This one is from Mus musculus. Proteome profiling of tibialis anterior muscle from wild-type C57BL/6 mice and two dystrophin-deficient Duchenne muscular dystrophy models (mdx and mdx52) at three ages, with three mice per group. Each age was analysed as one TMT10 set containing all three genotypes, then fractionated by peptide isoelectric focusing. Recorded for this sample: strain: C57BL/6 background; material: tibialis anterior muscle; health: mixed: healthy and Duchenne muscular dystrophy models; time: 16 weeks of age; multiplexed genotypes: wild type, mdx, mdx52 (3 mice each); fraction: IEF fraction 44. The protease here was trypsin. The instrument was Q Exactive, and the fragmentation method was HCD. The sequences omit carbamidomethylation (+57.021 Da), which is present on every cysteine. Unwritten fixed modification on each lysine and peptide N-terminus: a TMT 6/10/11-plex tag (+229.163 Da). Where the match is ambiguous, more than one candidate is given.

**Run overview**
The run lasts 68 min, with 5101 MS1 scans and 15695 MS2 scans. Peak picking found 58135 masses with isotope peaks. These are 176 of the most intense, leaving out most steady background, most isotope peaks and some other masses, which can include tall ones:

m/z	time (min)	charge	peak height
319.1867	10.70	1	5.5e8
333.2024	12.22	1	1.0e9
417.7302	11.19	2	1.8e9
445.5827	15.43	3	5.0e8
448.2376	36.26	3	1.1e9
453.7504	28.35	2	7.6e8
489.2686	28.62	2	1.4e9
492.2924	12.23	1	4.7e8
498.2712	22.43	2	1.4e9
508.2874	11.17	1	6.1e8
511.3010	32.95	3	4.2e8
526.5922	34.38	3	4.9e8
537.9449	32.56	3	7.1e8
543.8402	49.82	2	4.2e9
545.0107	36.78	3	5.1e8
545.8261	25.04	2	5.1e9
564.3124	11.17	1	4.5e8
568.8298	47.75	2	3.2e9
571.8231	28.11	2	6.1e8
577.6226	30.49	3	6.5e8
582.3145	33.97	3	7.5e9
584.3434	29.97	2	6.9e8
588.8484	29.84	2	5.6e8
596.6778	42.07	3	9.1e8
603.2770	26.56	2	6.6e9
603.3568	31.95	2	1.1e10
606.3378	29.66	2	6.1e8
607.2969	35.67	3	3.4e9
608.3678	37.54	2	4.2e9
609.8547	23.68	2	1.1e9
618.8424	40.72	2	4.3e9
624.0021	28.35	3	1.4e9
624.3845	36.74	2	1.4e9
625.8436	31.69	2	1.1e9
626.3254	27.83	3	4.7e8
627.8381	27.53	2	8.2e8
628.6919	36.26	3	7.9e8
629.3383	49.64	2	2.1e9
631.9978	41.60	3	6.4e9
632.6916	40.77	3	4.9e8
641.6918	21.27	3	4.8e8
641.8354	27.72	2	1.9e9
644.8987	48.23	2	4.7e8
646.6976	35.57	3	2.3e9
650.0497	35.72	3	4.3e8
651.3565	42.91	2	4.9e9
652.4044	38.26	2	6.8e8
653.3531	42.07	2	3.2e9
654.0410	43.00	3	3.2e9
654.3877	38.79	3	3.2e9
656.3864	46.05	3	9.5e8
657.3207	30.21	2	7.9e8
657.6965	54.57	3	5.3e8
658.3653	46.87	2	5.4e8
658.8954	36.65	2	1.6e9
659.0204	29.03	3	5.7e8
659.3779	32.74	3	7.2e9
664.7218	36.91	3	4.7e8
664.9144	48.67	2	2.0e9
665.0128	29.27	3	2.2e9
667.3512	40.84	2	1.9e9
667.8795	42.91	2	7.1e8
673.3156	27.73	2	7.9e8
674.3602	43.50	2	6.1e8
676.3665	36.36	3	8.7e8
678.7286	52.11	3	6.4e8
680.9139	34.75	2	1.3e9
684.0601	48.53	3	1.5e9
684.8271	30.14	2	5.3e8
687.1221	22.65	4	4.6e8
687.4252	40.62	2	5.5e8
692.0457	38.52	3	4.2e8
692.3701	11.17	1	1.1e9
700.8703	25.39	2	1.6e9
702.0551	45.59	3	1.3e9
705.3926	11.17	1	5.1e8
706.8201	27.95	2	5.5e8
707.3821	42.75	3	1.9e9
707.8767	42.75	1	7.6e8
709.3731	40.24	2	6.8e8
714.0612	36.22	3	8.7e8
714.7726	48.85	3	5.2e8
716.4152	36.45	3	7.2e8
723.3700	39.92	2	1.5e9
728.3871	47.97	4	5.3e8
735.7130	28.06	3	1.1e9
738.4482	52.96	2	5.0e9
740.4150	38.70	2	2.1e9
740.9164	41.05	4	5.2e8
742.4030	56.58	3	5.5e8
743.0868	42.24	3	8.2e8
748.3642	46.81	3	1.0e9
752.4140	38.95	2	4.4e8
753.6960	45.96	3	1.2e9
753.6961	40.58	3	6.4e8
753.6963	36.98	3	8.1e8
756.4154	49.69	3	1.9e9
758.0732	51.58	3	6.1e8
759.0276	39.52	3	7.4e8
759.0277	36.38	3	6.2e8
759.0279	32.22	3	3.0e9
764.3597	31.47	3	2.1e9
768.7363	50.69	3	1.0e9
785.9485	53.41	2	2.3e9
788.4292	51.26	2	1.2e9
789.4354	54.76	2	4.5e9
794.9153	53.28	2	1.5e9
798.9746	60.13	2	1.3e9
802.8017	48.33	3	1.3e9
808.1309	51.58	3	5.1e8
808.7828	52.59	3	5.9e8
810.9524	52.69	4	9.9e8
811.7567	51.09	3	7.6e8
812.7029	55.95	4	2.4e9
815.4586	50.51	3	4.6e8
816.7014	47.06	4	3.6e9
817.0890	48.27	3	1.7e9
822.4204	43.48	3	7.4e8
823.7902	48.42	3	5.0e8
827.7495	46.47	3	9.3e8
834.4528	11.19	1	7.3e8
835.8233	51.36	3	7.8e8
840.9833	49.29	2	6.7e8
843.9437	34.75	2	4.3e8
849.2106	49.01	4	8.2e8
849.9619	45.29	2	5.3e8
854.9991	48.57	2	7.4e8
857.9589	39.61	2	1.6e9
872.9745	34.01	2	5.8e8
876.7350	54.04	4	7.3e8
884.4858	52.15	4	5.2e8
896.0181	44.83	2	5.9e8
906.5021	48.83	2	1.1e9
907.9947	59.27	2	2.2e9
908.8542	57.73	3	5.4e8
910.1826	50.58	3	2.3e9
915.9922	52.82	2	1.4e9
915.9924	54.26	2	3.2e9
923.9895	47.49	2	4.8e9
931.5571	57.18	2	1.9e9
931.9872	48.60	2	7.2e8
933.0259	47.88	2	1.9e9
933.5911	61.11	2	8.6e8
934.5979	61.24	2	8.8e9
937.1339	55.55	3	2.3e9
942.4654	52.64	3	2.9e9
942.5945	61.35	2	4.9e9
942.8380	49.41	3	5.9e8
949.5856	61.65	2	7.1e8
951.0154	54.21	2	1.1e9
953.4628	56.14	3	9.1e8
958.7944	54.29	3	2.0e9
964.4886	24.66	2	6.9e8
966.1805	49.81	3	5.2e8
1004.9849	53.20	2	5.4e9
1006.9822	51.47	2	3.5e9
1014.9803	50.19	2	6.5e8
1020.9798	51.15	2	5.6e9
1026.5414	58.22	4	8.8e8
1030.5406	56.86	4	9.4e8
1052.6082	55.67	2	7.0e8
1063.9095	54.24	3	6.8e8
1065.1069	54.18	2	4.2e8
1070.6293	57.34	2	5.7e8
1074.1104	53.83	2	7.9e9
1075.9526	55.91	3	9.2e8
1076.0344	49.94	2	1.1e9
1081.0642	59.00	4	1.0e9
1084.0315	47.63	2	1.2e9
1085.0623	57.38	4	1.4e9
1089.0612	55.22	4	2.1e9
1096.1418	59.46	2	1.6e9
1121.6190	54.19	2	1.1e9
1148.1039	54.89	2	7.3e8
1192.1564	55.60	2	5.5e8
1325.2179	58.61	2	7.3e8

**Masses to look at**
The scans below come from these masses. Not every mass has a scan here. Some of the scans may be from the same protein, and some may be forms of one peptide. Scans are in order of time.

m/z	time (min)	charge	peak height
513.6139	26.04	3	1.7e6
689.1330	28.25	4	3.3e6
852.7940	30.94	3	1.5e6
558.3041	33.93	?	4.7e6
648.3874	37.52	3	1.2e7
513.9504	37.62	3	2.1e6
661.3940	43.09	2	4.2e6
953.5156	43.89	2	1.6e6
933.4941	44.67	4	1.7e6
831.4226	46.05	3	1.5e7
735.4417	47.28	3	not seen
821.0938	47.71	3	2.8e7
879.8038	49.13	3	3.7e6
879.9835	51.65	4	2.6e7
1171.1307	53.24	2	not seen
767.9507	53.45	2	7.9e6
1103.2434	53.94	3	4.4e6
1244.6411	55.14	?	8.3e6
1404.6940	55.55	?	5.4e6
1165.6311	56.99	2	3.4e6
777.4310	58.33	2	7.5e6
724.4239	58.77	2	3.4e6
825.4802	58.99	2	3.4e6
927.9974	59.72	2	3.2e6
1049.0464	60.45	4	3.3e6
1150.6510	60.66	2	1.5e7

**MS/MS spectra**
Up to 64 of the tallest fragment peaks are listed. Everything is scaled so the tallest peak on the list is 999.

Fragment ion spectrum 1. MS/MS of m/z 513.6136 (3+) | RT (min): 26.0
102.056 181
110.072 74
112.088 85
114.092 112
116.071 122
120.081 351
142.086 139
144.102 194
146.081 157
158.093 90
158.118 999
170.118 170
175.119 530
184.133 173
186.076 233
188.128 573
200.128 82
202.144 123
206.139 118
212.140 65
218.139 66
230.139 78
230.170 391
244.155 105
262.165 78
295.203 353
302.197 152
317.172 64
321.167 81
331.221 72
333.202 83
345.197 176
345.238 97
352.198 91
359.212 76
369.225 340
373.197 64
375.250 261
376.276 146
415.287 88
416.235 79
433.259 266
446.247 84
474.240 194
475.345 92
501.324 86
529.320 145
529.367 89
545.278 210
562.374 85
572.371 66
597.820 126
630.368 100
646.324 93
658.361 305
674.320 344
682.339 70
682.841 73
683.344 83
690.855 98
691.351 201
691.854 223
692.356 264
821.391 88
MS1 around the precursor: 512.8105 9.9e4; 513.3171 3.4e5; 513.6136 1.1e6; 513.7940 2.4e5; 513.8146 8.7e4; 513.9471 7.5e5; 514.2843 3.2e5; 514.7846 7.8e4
Assigned peaks:
175.119 y1
230.170 intact tag
295.203 y3²⁺
120.081 imm. F
674.320 b4
433.259 y5²⁺
545.278 b3
474.240 b2
102.056 imm. E
345.197 b1
597.820 y8²⁺
646.324 a4
158.093 y1-NH3
821.391 b5
112.088 imm. R-NH3
446.247 a2
572.371 y3-NH3
Best hit: DEAEFEGKR
Posterior probability: 99%
Other candidates: none
Protein: Queuosine 5'-phosphate N-glycosylase/hydrolase (QNG1, G3X8U3)

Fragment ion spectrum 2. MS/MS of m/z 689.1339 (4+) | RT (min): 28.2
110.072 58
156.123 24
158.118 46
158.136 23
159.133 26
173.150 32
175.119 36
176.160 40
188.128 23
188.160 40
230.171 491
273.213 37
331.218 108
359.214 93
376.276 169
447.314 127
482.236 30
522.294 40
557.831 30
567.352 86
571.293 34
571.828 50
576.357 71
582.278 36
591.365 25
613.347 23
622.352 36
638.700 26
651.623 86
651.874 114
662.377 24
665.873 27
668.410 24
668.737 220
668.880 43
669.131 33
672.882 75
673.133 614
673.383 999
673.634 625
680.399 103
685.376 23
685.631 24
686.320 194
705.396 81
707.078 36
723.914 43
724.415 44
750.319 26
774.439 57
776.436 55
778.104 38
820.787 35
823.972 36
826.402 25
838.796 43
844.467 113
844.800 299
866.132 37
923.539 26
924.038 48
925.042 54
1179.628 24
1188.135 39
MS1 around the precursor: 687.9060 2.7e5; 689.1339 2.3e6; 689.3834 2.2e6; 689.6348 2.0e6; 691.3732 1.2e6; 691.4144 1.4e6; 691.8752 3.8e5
Assigned peaks:
673.383 precursor-CH4SO⁴⁺ iso1
673.634 precursor-CH4SO⁴⁺ iso2
673.133 precursor-CH4SO⁴⁺
230.171 intact tag
668.737 y12³⁺
686.320 b4-CH4SO
376.276 y1
447.314 y2
331.218 a1
680.399 y8²⁺
359.214 b1
567.352 y6²⁺
705.396 y4
576.357 y3
774.439 y10²⁺
776.436 y5
724.415 y9²⁺ iso1
723.914 y9²⁺
823.972 y11²⁺
707.078 y13³⁺
571.293 b3-CH4SO
750.319 b4
Best hit: EM[Oxidation]EDKVTSPEKAEEAK
Posterior probability: 99%
Other candidates: none
Protein: cAMP-regulated phosphoprotein 19 (Arpp19, P56212)

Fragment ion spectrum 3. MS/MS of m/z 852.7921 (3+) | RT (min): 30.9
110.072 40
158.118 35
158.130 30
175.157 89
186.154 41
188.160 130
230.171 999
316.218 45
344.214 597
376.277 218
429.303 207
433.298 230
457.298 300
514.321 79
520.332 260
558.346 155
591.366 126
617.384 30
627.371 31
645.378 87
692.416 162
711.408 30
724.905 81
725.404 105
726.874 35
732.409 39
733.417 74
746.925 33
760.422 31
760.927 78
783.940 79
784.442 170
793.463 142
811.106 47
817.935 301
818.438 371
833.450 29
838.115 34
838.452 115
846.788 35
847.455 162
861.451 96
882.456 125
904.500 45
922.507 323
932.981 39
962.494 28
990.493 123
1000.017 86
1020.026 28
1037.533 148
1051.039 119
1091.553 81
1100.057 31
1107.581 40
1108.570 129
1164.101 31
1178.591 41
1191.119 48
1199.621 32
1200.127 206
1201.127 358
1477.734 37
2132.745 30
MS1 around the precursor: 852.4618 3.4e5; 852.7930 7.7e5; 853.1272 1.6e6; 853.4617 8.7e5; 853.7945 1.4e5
Assigned peaks:
230.171 intact tag
344.214 b1
818.438 b11²⁺ iso1
922.507 y7
817.935 b11²⁺
457.298 b2
520.332 y3
433.298 y2
376.277 y1
429.303 a2
692.416 y5
558.346 b3
1037.533 y8
793.463 y6
1108.570 y9
591.366 y4
882.456 b12²⁺
990.493 b7
725.404 b9²⁺ iso1
861.451 b6
645.378 b4
1000.017 y15²⁺
1091.553 b8
724.905 b9²⁺
783.940 y11²⁺
733.417 y10²⁺
316.218 a1
904.500 y7-H2O
932.981 b13²⁺
732.409 b5
846.788 precursor-H2O³⁺
760.422 b10²⁺
627.371 b4-H2O
617.384 a4
Best hit: NLTSSEETKADETTASGK
Posterior probability: 99%
Other candidates: none
Protein: Homeobox protein cut-like 1 (Cux1, P53564)

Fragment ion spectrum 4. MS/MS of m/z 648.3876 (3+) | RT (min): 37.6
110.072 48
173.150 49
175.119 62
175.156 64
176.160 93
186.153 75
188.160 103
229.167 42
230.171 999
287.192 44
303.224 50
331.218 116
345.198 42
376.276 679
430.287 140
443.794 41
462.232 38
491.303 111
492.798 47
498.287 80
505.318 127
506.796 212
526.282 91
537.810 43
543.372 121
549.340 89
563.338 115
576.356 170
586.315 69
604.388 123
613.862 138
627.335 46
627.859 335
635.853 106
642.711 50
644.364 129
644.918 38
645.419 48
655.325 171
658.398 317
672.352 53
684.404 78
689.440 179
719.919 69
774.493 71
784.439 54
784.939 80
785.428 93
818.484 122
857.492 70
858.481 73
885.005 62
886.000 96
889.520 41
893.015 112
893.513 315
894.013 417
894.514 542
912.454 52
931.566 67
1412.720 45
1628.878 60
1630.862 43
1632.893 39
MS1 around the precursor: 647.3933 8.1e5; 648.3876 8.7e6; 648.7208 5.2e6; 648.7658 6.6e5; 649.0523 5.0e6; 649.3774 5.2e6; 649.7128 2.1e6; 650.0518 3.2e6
Assigned peaks:
230.171 intact tag
376.276 y1
627.859 b7²⁺
506.796 b5²⁺
689.440 y4
655.325 b4
576.356 y3
505.318 y2
818.484 y5
563.338 b6²⁺
526.282 b3
498.287 a3
784.939 b10²⁺ iso1
684.404 b8²⁺
719.919 b9²⁺
931.566 y6
784.439 b10²⁺
642.711 precursor-NH3³⁺
645.419 y7²⁺ iso1
627.335 a4
644.918 y7²⁺
Best hit: D[Dehydrated]AQEKLELAEK
Posterior probability: 35%
Other candidates: DAQE[Dehydrated]KLELAEK (prob. 5%)
Positional isomers that this scan does not fully resolve.
Protein: Tropomyosin alpha-1 chain (Tpm1, P58771) (or a close relative), if the peptide is right

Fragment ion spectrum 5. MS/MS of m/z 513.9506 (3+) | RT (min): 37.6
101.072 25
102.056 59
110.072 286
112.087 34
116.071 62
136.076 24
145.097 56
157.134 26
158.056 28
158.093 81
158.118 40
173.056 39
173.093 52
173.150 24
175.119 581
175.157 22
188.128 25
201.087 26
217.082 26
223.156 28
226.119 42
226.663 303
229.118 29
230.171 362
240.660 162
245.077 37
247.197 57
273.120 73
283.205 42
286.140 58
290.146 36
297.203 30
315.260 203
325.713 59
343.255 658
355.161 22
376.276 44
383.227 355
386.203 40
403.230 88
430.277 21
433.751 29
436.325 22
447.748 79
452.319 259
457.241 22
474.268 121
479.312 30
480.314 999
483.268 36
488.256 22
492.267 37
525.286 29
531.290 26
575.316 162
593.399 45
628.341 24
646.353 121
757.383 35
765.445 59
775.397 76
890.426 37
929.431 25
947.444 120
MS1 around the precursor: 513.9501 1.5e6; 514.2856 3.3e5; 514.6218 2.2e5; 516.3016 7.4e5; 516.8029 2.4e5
Assigned peaks:
480.314 b2
343.255 b1
175.119 y1
230.171 intact tag
383.227 b5²⁺
110.072 imm. H
452.319 a2
315.260 a1
240.660 b2²⁺
575.316 y5
646.353 y6
474.268 y4
947.444 y9
403.230 y3
158.093 y1-NH3
447.748 b6²⁺
775.397 y7
273.120 y2-NH3
102.056 imm. E
325.713 b4²⁺
765.445 b5
286.140 int IGD
145.097 int AT-CO
173.093 int AT
593.399 b3
386.203 y3-NH3
173.056 int GD
245.077 int DE
890.426 y8
290.146 y2
483.268 b7²⁺
757.383 y7-H2O
112.087 imm. R-NH3
297.203 b3²⁺
229.118 int LD
201.087 int EA
217.082 int DE-CO
929.431 y9-H2O
628.341 y6-H2O
457.241 y4-NH3
Best hit: LHIGDEATALDR
Posterior probability: 99%
Other candidates: none
Protein: Dual specificity phosphatase 29 (Dusp29, Q8BK84)

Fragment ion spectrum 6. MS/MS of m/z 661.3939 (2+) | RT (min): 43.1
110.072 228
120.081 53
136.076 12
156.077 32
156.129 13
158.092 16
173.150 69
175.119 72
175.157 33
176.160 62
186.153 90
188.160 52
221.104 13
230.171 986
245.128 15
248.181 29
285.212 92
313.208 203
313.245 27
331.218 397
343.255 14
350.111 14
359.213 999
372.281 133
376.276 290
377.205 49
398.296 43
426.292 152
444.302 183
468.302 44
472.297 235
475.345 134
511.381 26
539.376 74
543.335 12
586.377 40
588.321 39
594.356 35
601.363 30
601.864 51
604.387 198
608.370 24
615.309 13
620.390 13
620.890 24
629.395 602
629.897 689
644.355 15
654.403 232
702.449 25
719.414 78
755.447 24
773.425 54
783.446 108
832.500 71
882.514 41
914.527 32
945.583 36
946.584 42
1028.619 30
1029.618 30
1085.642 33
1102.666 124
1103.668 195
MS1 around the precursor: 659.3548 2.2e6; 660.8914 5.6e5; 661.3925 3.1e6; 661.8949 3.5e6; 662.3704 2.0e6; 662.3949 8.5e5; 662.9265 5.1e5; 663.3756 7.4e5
Assigned peaks:
230.171 intact tag
629.897 precursor-CH4SO²⁺ iso1
629.395 precursor-CH4SO²⁺
376.276 y1
654.403 b4-CH4SO
604.387 y3
426.292 b2-CH4SO
475.345 y2
783.446 b5-CH4SO
719.414 y4
539.376 b3-CH4SO
832.500 y5
377.205 b1
946.584 y6 iso1
882.514 b6-CH4SO
586.377 y3-H2O
945.583 y6
Best hit: M[Oxidation]ILDEVK
Posterior probability: 90%
Other candidates: none
Protein: Dystrophin (Dmd, P11531)

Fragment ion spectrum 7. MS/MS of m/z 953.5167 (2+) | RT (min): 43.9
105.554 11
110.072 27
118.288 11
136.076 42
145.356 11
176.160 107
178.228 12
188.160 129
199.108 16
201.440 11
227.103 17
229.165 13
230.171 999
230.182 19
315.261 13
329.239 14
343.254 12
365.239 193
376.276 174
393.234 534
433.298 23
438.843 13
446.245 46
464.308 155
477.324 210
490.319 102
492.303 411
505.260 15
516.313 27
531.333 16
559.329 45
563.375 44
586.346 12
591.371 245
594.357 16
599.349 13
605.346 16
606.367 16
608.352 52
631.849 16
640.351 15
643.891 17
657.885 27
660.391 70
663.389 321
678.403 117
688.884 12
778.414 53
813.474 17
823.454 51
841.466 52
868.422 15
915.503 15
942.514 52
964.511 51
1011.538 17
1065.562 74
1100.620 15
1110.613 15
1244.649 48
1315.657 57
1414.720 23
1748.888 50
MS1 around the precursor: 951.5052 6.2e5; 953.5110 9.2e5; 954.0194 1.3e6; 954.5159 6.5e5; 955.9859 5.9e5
Assigned peaks:
230.171 intact tag
393.234 b1
492.303 b2
663.389 y4
591.371 b3
477.324 y2
365.239 a1
376.276 y1
464.308 a2
678.403 b4
1065.562 y8
660.391 b4-H2O
1315.657 y10
778.414 y5
841.466 b5
942.514 b6
823.454 b5-H2O
964.511 y7
563.375 a3
136.076 imm. Y
1414.720 y11
1011.538 b7-H2O
813.474 a5
606.367 y3
1110.613 b8-H2O
Best hit: YVVSYTSVDGETK
Posterior probability: 99%
Other candidates: none
Protein: Tenascin-N (Tnn, Q80Z71)

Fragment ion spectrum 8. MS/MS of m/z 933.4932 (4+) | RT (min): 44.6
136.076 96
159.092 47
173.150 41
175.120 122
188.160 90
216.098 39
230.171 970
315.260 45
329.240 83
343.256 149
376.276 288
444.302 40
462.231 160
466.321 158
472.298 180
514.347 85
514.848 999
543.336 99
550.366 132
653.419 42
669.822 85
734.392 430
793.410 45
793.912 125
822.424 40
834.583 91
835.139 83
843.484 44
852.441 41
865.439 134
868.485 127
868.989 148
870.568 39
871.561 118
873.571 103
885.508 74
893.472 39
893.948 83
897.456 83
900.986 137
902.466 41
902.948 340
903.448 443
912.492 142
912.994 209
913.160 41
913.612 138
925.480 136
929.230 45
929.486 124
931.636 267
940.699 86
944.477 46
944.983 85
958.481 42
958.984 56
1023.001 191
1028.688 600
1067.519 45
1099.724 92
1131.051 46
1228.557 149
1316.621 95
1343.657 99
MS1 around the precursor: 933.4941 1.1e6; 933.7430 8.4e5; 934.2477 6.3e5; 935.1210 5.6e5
Assigned peaks:
514.848 y5²⁺
230.171 intact tag
1028.688 y5
734.392 b4
376.276 y1
931.636 y4
1023.001 b13²⁺
472.298 b2
466.321 y4²⁺
1228.557 b8
343.256 b1
865.439 b11²⁺
550.366 y6²⁺
793.912 b9²⁺ iso1
136.076 imm. Y
1099.724 y6
834.583 y3
897.456 b5
958.984 b12²⁺ iso1
159.092 imm. W
315.260 a1
793.410 b9²⁺
843.484 y11²⁺
653.419 int PPTK
958.481 b12²⁺
444.302 a2
216.098 int SQ
Best hit: LEFDYSEDKGSWESQQENAPPTKK isolated at M+1
Posterior probability: 98%
Other candidates: none
Protein: Transforming, acidic coiled-coil containing protein 2 (Tacc2, E9Q8T1)

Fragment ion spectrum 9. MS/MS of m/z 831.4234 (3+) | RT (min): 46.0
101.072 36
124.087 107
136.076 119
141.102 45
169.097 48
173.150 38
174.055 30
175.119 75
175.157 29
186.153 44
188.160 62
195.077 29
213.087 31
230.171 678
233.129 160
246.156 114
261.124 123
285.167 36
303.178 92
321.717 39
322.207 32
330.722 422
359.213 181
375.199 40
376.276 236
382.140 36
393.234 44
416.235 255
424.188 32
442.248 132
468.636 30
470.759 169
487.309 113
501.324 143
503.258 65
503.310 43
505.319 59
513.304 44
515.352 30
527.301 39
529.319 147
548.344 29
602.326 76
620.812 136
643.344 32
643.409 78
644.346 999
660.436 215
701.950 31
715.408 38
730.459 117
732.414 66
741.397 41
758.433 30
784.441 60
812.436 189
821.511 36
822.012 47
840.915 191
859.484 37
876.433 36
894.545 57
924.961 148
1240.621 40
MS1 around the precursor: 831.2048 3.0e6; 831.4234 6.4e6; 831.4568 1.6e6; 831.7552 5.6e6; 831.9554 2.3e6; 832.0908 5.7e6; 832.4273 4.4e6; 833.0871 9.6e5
Assigned peaks:
644.346 b4
230.171 intact tag
330.722 y3²⁺
416.235 b2
376.276 y1
660.436 y3
840.915 y10²⁺
812.436 b6
359.213 b1
233.129 int PY-CO
924.961 y12²⁺
529.319 b3
501.324 a3
620.812 y7-NH3²⁺
261.124 int PY
136.076 imm. Y
643.409 y3-NH3
784.441 a6
169.097 int PA
141.102 int PA-CO
741.397 b5
1240.621 y7-NH3
859.484 y5-NH3
101.072 imm. Q
285.167 int QR
876.433 y11²⁺
382.140 int YW[Dioxidation]
424.188 int PYY
322.207 y3-NH3²⁺
213.087 int DP
758.433 y4-NH3
515.352 y2-NH3
Best hit: EGIDPAPYYW[Dioxidation]YTDQRK
Posterior probability: 85%
Other candidates: none
Protein: Asparagine--tRNA ligase, cytoplasmic (Nars1, Q8BP47)

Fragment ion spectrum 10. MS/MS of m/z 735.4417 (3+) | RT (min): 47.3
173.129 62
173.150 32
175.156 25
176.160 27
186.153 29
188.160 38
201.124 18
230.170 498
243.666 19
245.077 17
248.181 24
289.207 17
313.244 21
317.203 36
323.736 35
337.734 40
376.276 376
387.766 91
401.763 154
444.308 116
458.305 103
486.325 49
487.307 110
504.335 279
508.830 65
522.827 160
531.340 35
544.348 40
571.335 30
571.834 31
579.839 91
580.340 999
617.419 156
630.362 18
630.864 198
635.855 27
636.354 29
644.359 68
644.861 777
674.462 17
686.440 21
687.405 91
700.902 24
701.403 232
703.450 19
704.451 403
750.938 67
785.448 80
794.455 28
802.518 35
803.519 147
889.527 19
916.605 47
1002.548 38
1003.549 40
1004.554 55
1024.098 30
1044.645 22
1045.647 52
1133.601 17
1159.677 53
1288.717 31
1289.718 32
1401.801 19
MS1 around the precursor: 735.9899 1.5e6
Assigned peaks:
580.340 b6²⁺
644.861 b7²⁺
230.170 intact tag
704.451 y4
376.276 y1
504.335 y2
701.403 b8²⁺
522.827 b5²⁺
617.419 y3
401.763 b3²⁺
803.519 y5
487.307 y2-NH3
458.305 b4²⁺
785.448 b10-H2O²⁺
750.938 b9²⁺
173.129 int SL-CO
1159.677 b6
1045.647 y7
486.325 y2-H2O
916.605 y6
337.734 b2²⁺
317.203 b1
802.518 b3
1289.718 y9
571.834 b6-H2O²⁺ iso1
1288.717 b7
571.335 b6-H2O²⁺
636.354 b7-NH3²⁺
794.455 b10²⁺
635.855 b7-H2O²⁺
1044.645 b5
686.440 y4-H2O
1401.801 b8
201.124 int SL
289.207 a1
245.077 int ED
674.462 b2
Best hit: SKQLEDELVSLQK
Posterior probability: 99%
Other candidates: none
Protein: Tropomyosin alpha-1 chain (Tpm1, P58771)

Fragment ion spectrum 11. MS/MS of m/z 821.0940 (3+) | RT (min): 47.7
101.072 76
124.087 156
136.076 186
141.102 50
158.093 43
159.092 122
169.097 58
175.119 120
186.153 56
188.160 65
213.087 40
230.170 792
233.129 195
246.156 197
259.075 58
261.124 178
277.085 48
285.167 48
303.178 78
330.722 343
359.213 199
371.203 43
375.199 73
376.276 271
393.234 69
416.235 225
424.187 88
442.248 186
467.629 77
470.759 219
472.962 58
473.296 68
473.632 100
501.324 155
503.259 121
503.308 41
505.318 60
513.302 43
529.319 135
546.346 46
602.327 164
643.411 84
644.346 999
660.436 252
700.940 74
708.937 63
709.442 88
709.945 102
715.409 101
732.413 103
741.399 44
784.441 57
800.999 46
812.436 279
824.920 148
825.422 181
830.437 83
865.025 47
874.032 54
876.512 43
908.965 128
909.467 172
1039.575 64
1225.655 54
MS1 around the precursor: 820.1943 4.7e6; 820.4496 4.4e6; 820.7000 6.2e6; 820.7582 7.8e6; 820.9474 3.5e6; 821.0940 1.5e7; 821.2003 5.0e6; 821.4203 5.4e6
Assigned peaks:
644.346 b4
230.170 intact tag
330.722 y3²⁺
812.436 b6
376.276 y1
660.436 y3
416.235 b2
359.213 b1
233.129 int PY-CO
136.076 imm. Y
825.422 y10²⁺ iso1
261.124 int PY
909.467 y12²⁺ iso1
501.324 a3
824.920 y10²⁺
529.319 b3
908.965 y12²⁺
159.092 imm. W
424.187 int PYY
643.411 y3-NH3
101.072 imm. Q
1039.575 y6
169.097 int PA
784.441 a6
1225.655 y7
141.102 int PA-CO
285.167 int QR
741.399 b5
876.512 y5
213.087 int DP
Best hit: EGIDPAPYYWYTDQRK isolated at M+1
Posterior probability: 99%
Other candidates: none
Protein: Asparagine--tRNA ligase, cytoplasmic (Nars1, Q8BP47)

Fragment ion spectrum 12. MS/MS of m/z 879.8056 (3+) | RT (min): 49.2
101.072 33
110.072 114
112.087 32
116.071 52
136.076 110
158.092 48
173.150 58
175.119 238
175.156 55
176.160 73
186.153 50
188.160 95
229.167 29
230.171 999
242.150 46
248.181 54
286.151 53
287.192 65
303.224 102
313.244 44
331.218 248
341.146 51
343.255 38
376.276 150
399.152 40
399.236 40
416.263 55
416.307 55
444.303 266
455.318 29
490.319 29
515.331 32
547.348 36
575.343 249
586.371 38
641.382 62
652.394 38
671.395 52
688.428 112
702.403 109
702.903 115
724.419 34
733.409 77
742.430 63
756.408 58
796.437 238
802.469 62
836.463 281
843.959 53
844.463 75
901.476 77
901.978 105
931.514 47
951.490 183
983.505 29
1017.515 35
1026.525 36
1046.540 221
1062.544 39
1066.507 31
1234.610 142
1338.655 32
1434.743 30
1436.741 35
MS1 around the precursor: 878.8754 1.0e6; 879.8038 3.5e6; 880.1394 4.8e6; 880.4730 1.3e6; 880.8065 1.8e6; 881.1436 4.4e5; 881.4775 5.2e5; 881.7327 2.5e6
Assigned peaks:
230.171 intact tag
836.463 y7
444.303 b2
575.343 b3
331.218 b1
175.119 y1
796.437 y12²⁺
1046.540 b7
951.490 y8
1234.610 y11
702.903 b8²⁺ iso1
688.428 b4
136.076 imm. Y
702.403 b8²⁺
901.978 b12²⁺ iso1
303.224 a1
901.476 b12²⁺
844.463 b11²⁺ iso1
641.382 int DKPA
802.469 b5
416.307 a2
416.263 y3
843.959 b11²⁺
286.151 y2-NH3
158.092 y1-NH3
931.514 b6
242.150 int LQ
399.152 int PADD
399.236 y3-NH3
586.371 y5
1026.525 b14²⁺
547.348 a3
1017.515 b14-H2O²⁺
101.072 imm. Q
112.087 imm. R-NH3
515.331 y4
455.318 int KP
Best hit: TLMLNEDKPADDYSAVLQR
Posterior probability: 99%
Other candidates: none
Protein: Sarcalumenin (Srl, Q7TQ48)

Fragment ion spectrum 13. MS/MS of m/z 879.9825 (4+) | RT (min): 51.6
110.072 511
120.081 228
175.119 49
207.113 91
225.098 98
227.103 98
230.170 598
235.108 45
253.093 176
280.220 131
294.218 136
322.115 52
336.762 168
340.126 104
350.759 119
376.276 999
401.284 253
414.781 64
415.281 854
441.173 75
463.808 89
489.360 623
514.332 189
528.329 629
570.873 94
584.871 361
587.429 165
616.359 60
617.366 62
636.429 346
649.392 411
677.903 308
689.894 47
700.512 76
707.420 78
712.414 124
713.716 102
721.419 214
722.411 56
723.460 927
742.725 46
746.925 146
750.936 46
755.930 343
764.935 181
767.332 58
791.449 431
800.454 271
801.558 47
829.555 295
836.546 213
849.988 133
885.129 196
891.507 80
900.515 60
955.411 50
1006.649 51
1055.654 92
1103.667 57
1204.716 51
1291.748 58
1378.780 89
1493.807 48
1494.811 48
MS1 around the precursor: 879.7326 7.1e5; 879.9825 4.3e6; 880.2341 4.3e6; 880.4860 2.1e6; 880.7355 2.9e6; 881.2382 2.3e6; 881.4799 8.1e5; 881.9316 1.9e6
Assigned peaks:
376.276 y1
723.460 y4
415.281 b3²⁺
528.329 b5²⁺
489.360 y2
230.170 intact tag
110.072 imm. H
791.449 b11-H2O²⁺
649.392 b7²⁺
584.871 b6²⁺
636.429 y3
755.930 b10-H2O²⁺
677.903 b8²⁺
829.555 b3
800.454 b11²⁺
120.081 imm. F
721.419 b9²⁺
836.546 y5
764.935 b10²⁺
253.093 int HD
587.429 b1
294.218 b1²⁺
849.988 b12²⁺
712.414 b9-H2O²⁺
350.759 b2²⁺
340.126 int SHD
713.716 b16³⁺
225.098 int SH
227.103 int EP
1055.654 b5
207.113 int SF-CO
463.808 b4²⁺
1378.780 y11
891.507 b13-H2O²⁺
700.512 b2
441.173 int TSHD
900.515 b13²⁺
1291.748 y10
1103.667 y8
322.115 int SHD-H2O
1006.649 y7
1204.716 y9
1494.811 y12 iso1
1493.807 y12
689.894 y11²⁺
801.558 a3
742.725 b17³⁺
235.108 int SF
Best hit: KIEPELEGSSAVTSHDSSTN[Ammonia-loss]GLISFIK
Posterior probability: 75%
Other candidates: none
Protein: Glucose-6-phosphate isomerase (Gpi, P06745), if the peptide is right

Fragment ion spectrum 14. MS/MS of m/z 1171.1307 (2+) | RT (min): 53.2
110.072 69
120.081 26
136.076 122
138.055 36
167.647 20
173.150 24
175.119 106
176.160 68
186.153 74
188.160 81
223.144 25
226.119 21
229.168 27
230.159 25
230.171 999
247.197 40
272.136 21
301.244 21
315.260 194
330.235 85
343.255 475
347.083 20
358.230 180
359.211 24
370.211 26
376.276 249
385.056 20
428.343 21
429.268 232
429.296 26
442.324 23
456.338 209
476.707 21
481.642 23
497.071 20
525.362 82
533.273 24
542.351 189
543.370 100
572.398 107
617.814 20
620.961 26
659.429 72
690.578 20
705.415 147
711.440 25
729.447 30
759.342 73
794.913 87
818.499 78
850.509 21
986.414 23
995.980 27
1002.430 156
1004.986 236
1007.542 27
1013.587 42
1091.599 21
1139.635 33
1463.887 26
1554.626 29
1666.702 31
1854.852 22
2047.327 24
Assigned peaks:
230.171 intact tag
376.276 y1
429.268 b2
542.351 b3
358.230 b1
705.415 b4
136.076 imm. Y
572.398 y3
330.235 a1
818.499 b5
659.429 y4
1013.587 y7
120.081 imm. F
Best hit: QALYLM[Oxidation]FDTPQESPVK
Posterior probability: 90%
Other candidates: none
Protein: Transforming, acidic coiled-coil containing protein 2 (Tacc2, E9Q8T1)

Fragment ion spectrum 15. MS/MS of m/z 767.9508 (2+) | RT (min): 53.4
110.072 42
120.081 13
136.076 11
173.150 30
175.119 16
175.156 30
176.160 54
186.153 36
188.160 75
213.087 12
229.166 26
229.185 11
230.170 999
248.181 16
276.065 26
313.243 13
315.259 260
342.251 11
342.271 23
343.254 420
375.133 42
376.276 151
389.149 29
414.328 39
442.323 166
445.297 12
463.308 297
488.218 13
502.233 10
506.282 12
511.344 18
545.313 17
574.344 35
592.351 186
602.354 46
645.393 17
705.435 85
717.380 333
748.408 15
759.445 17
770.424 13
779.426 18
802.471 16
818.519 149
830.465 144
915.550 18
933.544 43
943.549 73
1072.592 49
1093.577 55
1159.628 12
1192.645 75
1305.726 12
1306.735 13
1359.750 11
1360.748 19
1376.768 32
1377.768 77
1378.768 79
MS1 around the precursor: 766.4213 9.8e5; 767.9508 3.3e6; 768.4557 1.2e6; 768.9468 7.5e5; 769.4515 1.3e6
Assigned peaks:
230.170 intact tag
343.254 b1
717.380 b4
463.308 y2
315.259 a1
592.351 y3
442.323 b2
376.276 y1
818.519 y5
830.465 b5
705.435 y4
1192.645 y8
943.549 b6
1093.577 y7
1072.592 b7
602.354 b3
933.544 y6
375.133 int VCD
414.328 a2
574.344 y3-H2O
389.149 int CDL
276.065 int CD
915.550 a6
802.471 a5
488.218 int VCDL
445.297 y2-H2O
1159.628 b8
502.233 int CDLI
Best hit: IVCDLIESK
Posterior probability: 99%
Other candidates: none
Protein: Unconventional myosin-Ie (Myo1e, E9Q634)

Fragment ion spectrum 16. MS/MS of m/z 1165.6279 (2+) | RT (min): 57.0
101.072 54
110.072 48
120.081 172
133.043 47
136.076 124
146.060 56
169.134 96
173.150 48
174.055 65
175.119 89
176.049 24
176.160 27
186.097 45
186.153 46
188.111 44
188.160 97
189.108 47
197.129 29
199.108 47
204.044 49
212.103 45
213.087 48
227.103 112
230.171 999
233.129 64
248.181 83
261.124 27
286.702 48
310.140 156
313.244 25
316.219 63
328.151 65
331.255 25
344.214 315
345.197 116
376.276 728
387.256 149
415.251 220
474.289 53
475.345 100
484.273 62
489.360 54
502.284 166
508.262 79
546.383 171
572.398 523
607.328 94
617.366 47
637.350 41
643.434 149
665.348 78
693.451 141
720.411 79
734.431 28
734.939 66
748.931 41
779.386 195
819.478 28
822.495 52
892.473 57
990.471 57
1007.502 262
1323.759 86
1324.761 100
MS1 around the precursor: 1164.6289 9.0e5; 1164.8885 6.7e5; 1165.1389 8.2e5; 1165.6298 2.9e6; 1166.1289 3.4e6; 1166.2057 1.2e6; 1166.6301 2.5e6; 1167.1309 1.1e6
Assigned peaks:
230.171 intact tag
376.276 y1
344.214 b1
1007.502 b7
415.251 b2
779.386 b5
120.081 imm. F
546.383 y3
502.284 b3
387.256 a2
693.451 y4
136.076 imm. Y
1324.761 y9 iso1
1323.759 y9
665.348 b4
233.129 int PY-CO
316.219 a1
484.273 b3-H2O
990.471 b7-NH3
892.473 b6
489.360 y2
101.072 imm. Q
474.289 a3
822.495 y5
213.087 int DP
637.350 a4
261.124 int PY
Best hit: NASYNLDPYIQEFGIK
Posterior probability: 99%
Other candidates: none
Protein: Protein argonaute-1 (Ago1, Q8CJG1)

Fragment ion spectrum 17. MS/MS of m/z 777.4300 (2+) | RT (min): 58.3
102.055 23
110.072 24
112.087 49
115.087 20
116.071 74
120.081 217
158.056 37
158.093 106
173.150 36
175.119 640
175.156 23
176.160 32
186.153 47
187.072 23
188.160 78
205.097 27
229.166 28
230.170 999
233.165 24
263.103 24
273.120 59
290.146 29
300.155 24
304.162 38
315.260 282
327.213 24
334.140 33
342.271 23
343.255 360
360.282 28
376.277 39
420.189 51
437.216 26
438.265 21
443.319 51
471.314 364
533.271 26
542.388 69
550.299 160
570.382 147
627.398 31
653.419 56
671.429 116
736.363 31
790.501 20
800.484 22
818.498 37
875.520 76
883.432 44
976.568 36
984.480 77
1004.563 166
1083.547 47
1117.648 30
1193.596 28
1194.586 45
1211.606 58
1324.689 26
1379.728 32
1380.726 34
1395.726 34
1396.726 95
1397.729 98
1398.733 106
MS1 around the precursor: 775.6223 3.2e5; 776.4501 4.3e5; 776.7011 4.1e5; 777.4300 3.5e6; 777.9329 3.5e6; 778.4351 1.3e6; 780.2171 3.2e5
Assigned peaks:
230.170 intact tag
175.119 y1
471.314 b2
343.255 b1
315.260 a1
120.081 imm. F
1004.563 b7
550.299 y4
570.382 b3
671.429 b4
158.093 y1-NH3
984.480 y8
875.520 b6
542.388 a3
273.120 y2-NH3
1211.606 y10
653.419 b4-H2O
443.319 a2
420.189 y3-NH3
112.087 imm. R-NH3
1083.547 y9
1194.586 y10-NH3
883.432 y7
818.498 b5
976.568 a7
334.140 int FGE
736.363 y6
1117.648 b8
290.146 y2
1193.596 y10-H2O
205.097 int FG
533.271 y4-NH3
437.216 y3
300.155 int GEL
263.103 int FD
187.072 int GE
102.055 imm. E
800.484 b5-H2O
790.501 a5
Best hit: IQVTFGELFDR
Posterior probability: 99%
Other candidates: none
Protein: Actin-binding Rho-activating protein (Abra, Q8BUZ1)

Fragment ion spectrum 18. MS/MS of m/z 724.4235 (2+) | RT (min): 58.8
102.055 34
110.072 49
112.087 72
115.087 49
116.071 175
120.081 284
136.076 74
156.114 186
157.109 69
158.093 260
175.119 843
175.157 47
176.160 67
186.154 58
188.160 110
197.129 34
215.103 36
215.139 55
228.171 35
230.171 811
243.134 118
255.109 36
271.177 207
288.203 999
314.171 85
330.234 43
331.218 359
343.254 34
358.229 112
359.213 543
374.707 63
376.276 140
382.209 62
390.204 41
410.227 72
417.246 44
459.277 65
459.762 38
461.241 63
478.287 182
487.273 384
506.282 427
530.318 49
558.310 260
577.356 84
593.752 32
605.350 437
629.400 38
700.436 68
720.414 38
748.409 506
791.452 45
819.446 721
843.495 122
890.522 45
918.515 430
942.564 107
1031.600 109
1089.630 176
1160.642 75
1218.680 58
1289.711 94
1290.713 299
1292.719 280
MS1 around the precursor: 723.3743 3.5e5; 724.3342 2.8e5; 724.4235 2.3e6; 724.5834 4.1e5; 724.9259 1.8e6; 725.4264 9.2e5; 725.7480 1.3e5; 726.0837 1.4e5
Assigned peaks:
288.203 y2
175.119 y1
230.171 intact tag
819.446 b5
359.213 b1
748.409 b4
605.350 b3
918.515 b6
506.282 b2
331.218 a1
120.081 imm. F
158.093 y1-NH3
271.177 y2-NH3
478.287 a2
1089.630 y9
843.495 y7
243.134 int VE[Methyl]
1031.600 b7
942.564 y8
314.171 int VE[Methyl]A
577.356 a3
1160.642 b8
112.087 imm. R-NH3
157.109 y1-H2O
700.436 y6
461.241 int FVE[Methyl]A
215.139 int VE[Methyl]-CO
890.522 a6
791.452 a5
417.246 y3
390.204 int FVE[Methyl]
720.414 a4
629.400 y5
215.103 int E[Methyl]A
102.055 imm. E
Best hit: EFVE[Methyl]AVLELR
Posterior probability: 90%
Other candidates: none
Protein: Core histone macro-H2A.1 (Macroh2a1, Q9QZQ8)

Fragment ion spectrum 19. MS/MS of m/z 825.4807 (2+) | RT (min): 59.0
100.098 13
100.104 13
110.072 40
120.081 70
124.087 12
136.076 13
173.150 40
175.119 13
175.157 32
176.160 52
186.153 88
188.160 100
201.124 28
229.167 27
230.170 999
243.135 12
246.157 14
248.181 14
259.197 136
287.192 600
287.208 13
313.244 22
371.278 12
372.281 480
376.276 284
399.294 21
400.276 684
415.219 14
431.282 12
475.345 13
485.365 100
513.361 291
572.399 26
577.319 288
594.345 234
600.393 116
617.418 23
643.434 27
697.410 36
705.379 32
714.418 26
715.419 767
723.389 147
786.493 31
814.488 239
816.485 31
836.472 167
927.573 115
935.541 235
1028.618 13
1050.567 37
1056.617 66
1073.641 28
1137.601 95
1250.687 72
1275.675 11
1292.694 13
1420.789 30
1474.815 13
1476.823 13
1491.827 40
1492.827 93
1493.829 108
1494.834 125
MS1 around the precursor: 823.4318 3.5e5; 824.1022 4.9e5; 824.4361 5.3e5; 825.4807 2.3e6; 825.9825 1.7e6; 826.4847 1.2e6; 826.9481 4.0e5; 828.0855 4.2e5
Assigned peaks:
230.170 intact tag
715.419 b5
400.276 b2
287.192 b1
372.281 a2
513.361 b3
577.319 y2-NH3
376.276 y1
814.488 b6
935.541 y5
594.345 y2
836.472 y4
723.389 y3
259.197 a1
600.393 b4
927.573 b7
485.365 a3
1137.601 y7
1250.687 y8
1056.617 b8
1050.567 y6
697.410 b5-H2O
705.379 y3-H2O
786.493 a6
201.124 int IS
572.399 a4
415.219 int ISDV
1028.618 a8
243.135 int LE
Best hit: GIISDVLEW[Dioxidation]K
Posterior probability: 90%
Other candidates: none
Protein: Acetyl-CoA carboxylase 2 (Acacb, E9Q4Z2)

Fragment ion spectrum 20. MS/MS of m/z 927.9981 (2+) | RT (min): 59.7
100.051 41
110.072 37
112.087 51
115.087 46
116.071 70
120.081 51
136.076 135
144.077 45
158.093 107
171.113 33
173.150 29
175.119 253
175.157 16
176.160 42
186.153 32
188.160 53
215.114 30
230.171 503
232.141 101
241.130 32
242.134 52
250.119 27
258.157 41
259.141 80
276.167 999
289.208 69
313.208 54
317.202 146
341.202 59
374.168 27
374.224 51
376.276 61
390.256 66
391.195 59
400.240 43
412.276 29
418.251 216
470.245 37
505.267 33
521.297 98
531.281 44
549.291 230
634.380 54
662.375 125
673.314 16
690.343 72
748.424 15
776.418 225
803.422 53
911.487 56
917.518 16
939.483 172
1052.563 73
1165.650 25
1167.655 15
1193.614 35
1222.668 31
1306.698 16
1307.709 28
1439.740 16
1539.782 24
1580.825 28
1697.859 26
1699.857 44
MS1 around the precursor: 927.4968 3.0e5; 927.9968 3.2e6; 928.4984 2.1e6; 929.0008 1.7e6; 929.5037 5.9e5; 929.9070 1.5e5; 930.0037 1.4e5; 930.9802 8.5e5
Assigned peaks:
276.167 y2
230.171 intact tag
175.119 y1
549.291 b3
776.418 b5
418.251 b2
939.483 b6
317.202 b1
136.076 imm. Y
662.375 b4
158.093 y1-NH3
521.297 a3
259.141 y2-NH3
1052.563 b7
690.343 y6
289.208 a1
390.256 a2
391.195 y3
911.487 a6
634.380 a4
803.422 y7
112.087 imm. R-NH3
531.281 b3-H2O
400.240 b2-H2O
258.157 y2-H2O
1193.614 y10
171.113 int LG
1222.668 b9
374.168 y3-NH3
1165.650 b8
673.314 y6-NH3
1306.698 y11
748.424 a5
Best hit: STMINYLLGLEDTR
Posterior probability: 99%
Other candidates: none
Protein: Sarcalumenin (Srl, Q7TQ48)

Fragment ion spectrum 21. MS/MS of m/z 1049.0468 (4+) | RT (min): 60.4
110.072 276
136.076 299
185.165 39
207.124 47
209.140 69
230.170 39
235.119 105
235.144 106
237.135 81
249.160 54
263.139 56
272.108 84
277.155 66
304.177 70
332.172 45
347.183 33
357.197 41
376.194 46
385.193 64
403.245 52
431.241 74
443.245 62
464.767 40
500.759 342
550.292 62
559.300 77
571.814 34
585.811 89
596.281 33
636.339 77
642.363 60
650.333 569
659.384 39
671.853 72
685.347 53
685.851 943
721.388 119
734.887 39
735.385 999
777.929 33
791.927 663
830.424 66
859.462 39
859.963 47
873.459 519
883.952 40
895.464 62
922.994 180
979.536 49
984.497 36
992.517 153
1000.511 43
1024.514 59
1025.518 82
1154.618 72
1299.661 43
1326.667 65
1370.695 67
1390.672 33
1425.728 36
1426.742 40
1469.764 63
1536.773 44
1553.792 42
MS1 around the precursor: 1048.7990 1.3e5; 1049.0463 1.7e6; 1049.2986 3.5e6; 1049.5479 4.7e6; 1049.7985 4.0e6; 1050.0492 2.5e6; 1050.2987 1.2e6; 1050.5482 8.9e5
Assigned peaks:
735.385 b11²⁺
685.851 b10²⁺
791.927 b12²⁺
650.333 b9²⁺
873.459 b13²⁺
500.759 b6²⁺
136.076 imm. Y
110.072 imm. H
922.994 b14²⁺
992.517 b25³⁺
235.144 int YV-CO
235.119 int PH
585.811 b8²⁺
237.135 int HV
559.300 int PPHVQ
431.241 int PPHV
1154.618 y10-CH4SO
209.140 int HV-CO
1370.695 b10
277.155 int IY
1326.667 y12-CH4SO
1469.764 b11
550.292 b7²⁺
443.245 b5²⁺
642.363 b3-NH3
1024.514 y18²⁺
263.139 int YV
249.160 int IY-CO
979.536 b15²⁺
207.124 int PH-CO
332.172 int PPH
1299.661 b9
1000.511 b6
1553.792 y14-CH4SO
1426.742 y13-CH4SO iso1
859.462 b21³⁺
230.170 intact tag
659.384 b3
1425.728 y13-CH4SO
1390.672 y12
Best hit: CLRPEDVAEAVIYVLSTPPHVQVGDIQM[Oxidation]RPTEQVT
Posterior probability: 99%
Other candidates: none
Protein: Dehydrogenase/reductase SDR family member 11 (Dhrs11, Q3U0B3)

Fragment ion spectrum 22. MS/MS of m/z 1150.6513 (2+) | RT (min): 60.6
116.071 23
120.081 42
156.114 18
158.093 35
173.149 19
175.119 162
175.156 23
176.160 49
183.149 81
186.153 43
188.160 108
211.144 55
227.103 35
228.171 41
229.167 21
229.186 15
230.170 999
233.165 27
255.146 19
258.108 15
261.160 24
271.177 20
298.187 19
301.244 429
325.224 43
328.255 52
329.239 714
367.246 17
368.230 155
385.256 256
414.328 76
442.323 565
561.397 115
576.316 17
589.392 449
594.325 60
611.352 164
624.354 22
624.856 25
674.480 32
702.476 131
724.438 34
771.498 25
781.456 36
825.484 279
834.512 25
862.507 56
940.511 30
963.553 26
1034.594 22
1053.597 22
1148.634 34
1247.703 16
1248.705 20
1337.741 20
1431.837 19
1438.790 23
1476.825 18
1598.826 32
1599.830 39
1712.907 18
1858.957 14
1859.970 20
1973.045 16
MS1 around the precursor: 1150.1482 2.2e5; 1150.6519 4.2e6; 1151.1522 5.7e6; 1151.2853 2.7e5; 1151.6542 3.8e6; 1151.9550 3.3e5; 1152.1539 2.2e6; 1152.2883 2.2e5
Assigned peaks:
230.170 intact tag
329.239 b1
442.323 b2
589.392 b3
301.244 a1
825.484 y7
385.256 y3
611.352 y5
175.119 y1
368.230 y3-NH3
702.476 b4
561.397 a3
183.149 int IP-CO
414.328 a2
594.325 y5-NH3
862.507 b5
211.144 int IP
120.081 imm. F
1599.830 y14 iso1
227.103 int PE
158.093 y1-NH3
724.438 y6
1148.634 b8
674.480 a4
1598.826 y14
940.511 y8
233.165 int LF-CO
963.553 b6
834.512 a5
624.856 y11-H2O²⁺
261.160 int LF
1438.790 y13
1053.597 y9
1034.594 b7
271.177 y2-NH3
1337.741 y12
1248.705 y11-H2O
367.246 y3-H2O
1247.703 b9
Best hit: VLFICTANVIDTIPEPLR
Posterior probability: 99%
Other candidates: none
Protein: Lon protease homolog, mitochondrial (Lonp1, Q8CGK3)

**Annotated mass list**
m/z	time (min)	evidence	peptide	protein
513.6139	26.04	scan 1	DEAEFEGKR	QNG1
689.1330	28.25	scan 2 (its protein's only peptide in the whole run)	EM[Oxidation]EDKVTSPEKAEEAK	Arpp19 (rests on one peptide)
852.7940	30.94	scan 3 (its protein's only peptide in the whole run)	NLTSSEETKADETTASGK	Cux1 (rests on one peptide)
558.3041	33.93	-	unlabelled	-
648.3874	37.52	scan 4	D[Dehydrated]AQEKLELAEK (only a guess)	Tpm1 (or a close relative), if the peptide is right
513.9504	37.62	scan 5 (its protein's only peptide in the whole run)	LHIGDEATALDR	Dusp29 (rests on one peptide)
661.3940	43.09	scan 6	M[Oxidation]ILDEVK	Dmd
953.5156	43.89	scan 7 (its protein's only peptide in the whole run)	YVVSYTSVDGETK	Tnn (rests on one peptide)
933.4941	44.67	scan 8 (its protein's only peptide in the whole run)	LEFDYSEDKGSWESQQENAPPTKK isolated at M+1	Tacc2 (rests on one peptide)
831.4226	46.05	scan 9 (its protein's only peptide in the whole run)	EGIDPAPYYW[Dioxidation]YTDQRK	Nars1 (rests on one peptide)
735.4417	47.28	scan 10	SKQLEDELVSLQK	Tpm1
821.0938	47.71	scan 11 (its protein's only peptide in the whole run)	EGIDPAPYYWYTDQRK isolated at M+1	Nars1 (rests on one peptide)
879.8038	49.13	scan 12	TLMLNEDKPADDYSAVLQR	Srl
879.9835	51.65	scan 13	KIEPELEGSSAVTSHDSSTN[Ammonia-loss]GLISFIK (uncertain)	Gpi, if the peptide is right
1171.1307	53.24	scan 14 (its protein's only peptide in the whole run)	QALYLM[Oxidation]FDTPQESPVK	Tacc2 (rests on one peptide)
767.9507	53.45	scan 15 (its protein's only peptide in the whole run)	IVCDLIESK	Myo1e (rests on one peptide)
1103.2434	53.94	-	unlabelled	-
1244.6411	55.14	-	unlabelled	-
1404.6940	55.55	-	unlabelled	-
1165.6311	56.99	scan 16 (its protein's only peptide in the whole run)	NASYNLDPYIQEFGIK	Ago1 (rests on one peptide)
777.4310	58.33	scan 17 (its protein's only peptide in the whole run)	IQVTFGELFDR	Abra (rests on one peptide)
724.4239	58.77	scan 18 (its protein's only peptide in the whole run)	EFVE[Methyl]AVLELR	Macroh2a1 (rests on one peptide)
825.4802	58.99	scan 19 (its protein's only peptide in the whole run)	GIISDVLEW[Dioxidation]K	Acacb (rests on one peptide)
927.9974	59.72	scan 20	STMINYLLGLEDTR	Srl
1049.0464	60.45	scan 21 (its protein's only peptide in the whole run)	CLRPEDVAEAVIYVLSTPPHVQVGDIQM[Oxidation]RPTEQVT	Dhrs11 (rests on one peptide)
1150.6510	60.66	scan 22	VLFICTANVIDTIPEPLR	Lonp1

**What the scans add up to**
- Scans 8 and 14: 2 peptides of Transforming, acidic coiled-coil containing protein 2 (Tacc2, E9Q8T1). These scans cover residues 2161-2184 and 2476-2491 of its 2879 residues.
- Scans 12 and 20: 2 peptides of Sarcalumenin (Srl, Q7TQ48). These scans cover residues 40-58 and 106-119 of its 472 residues.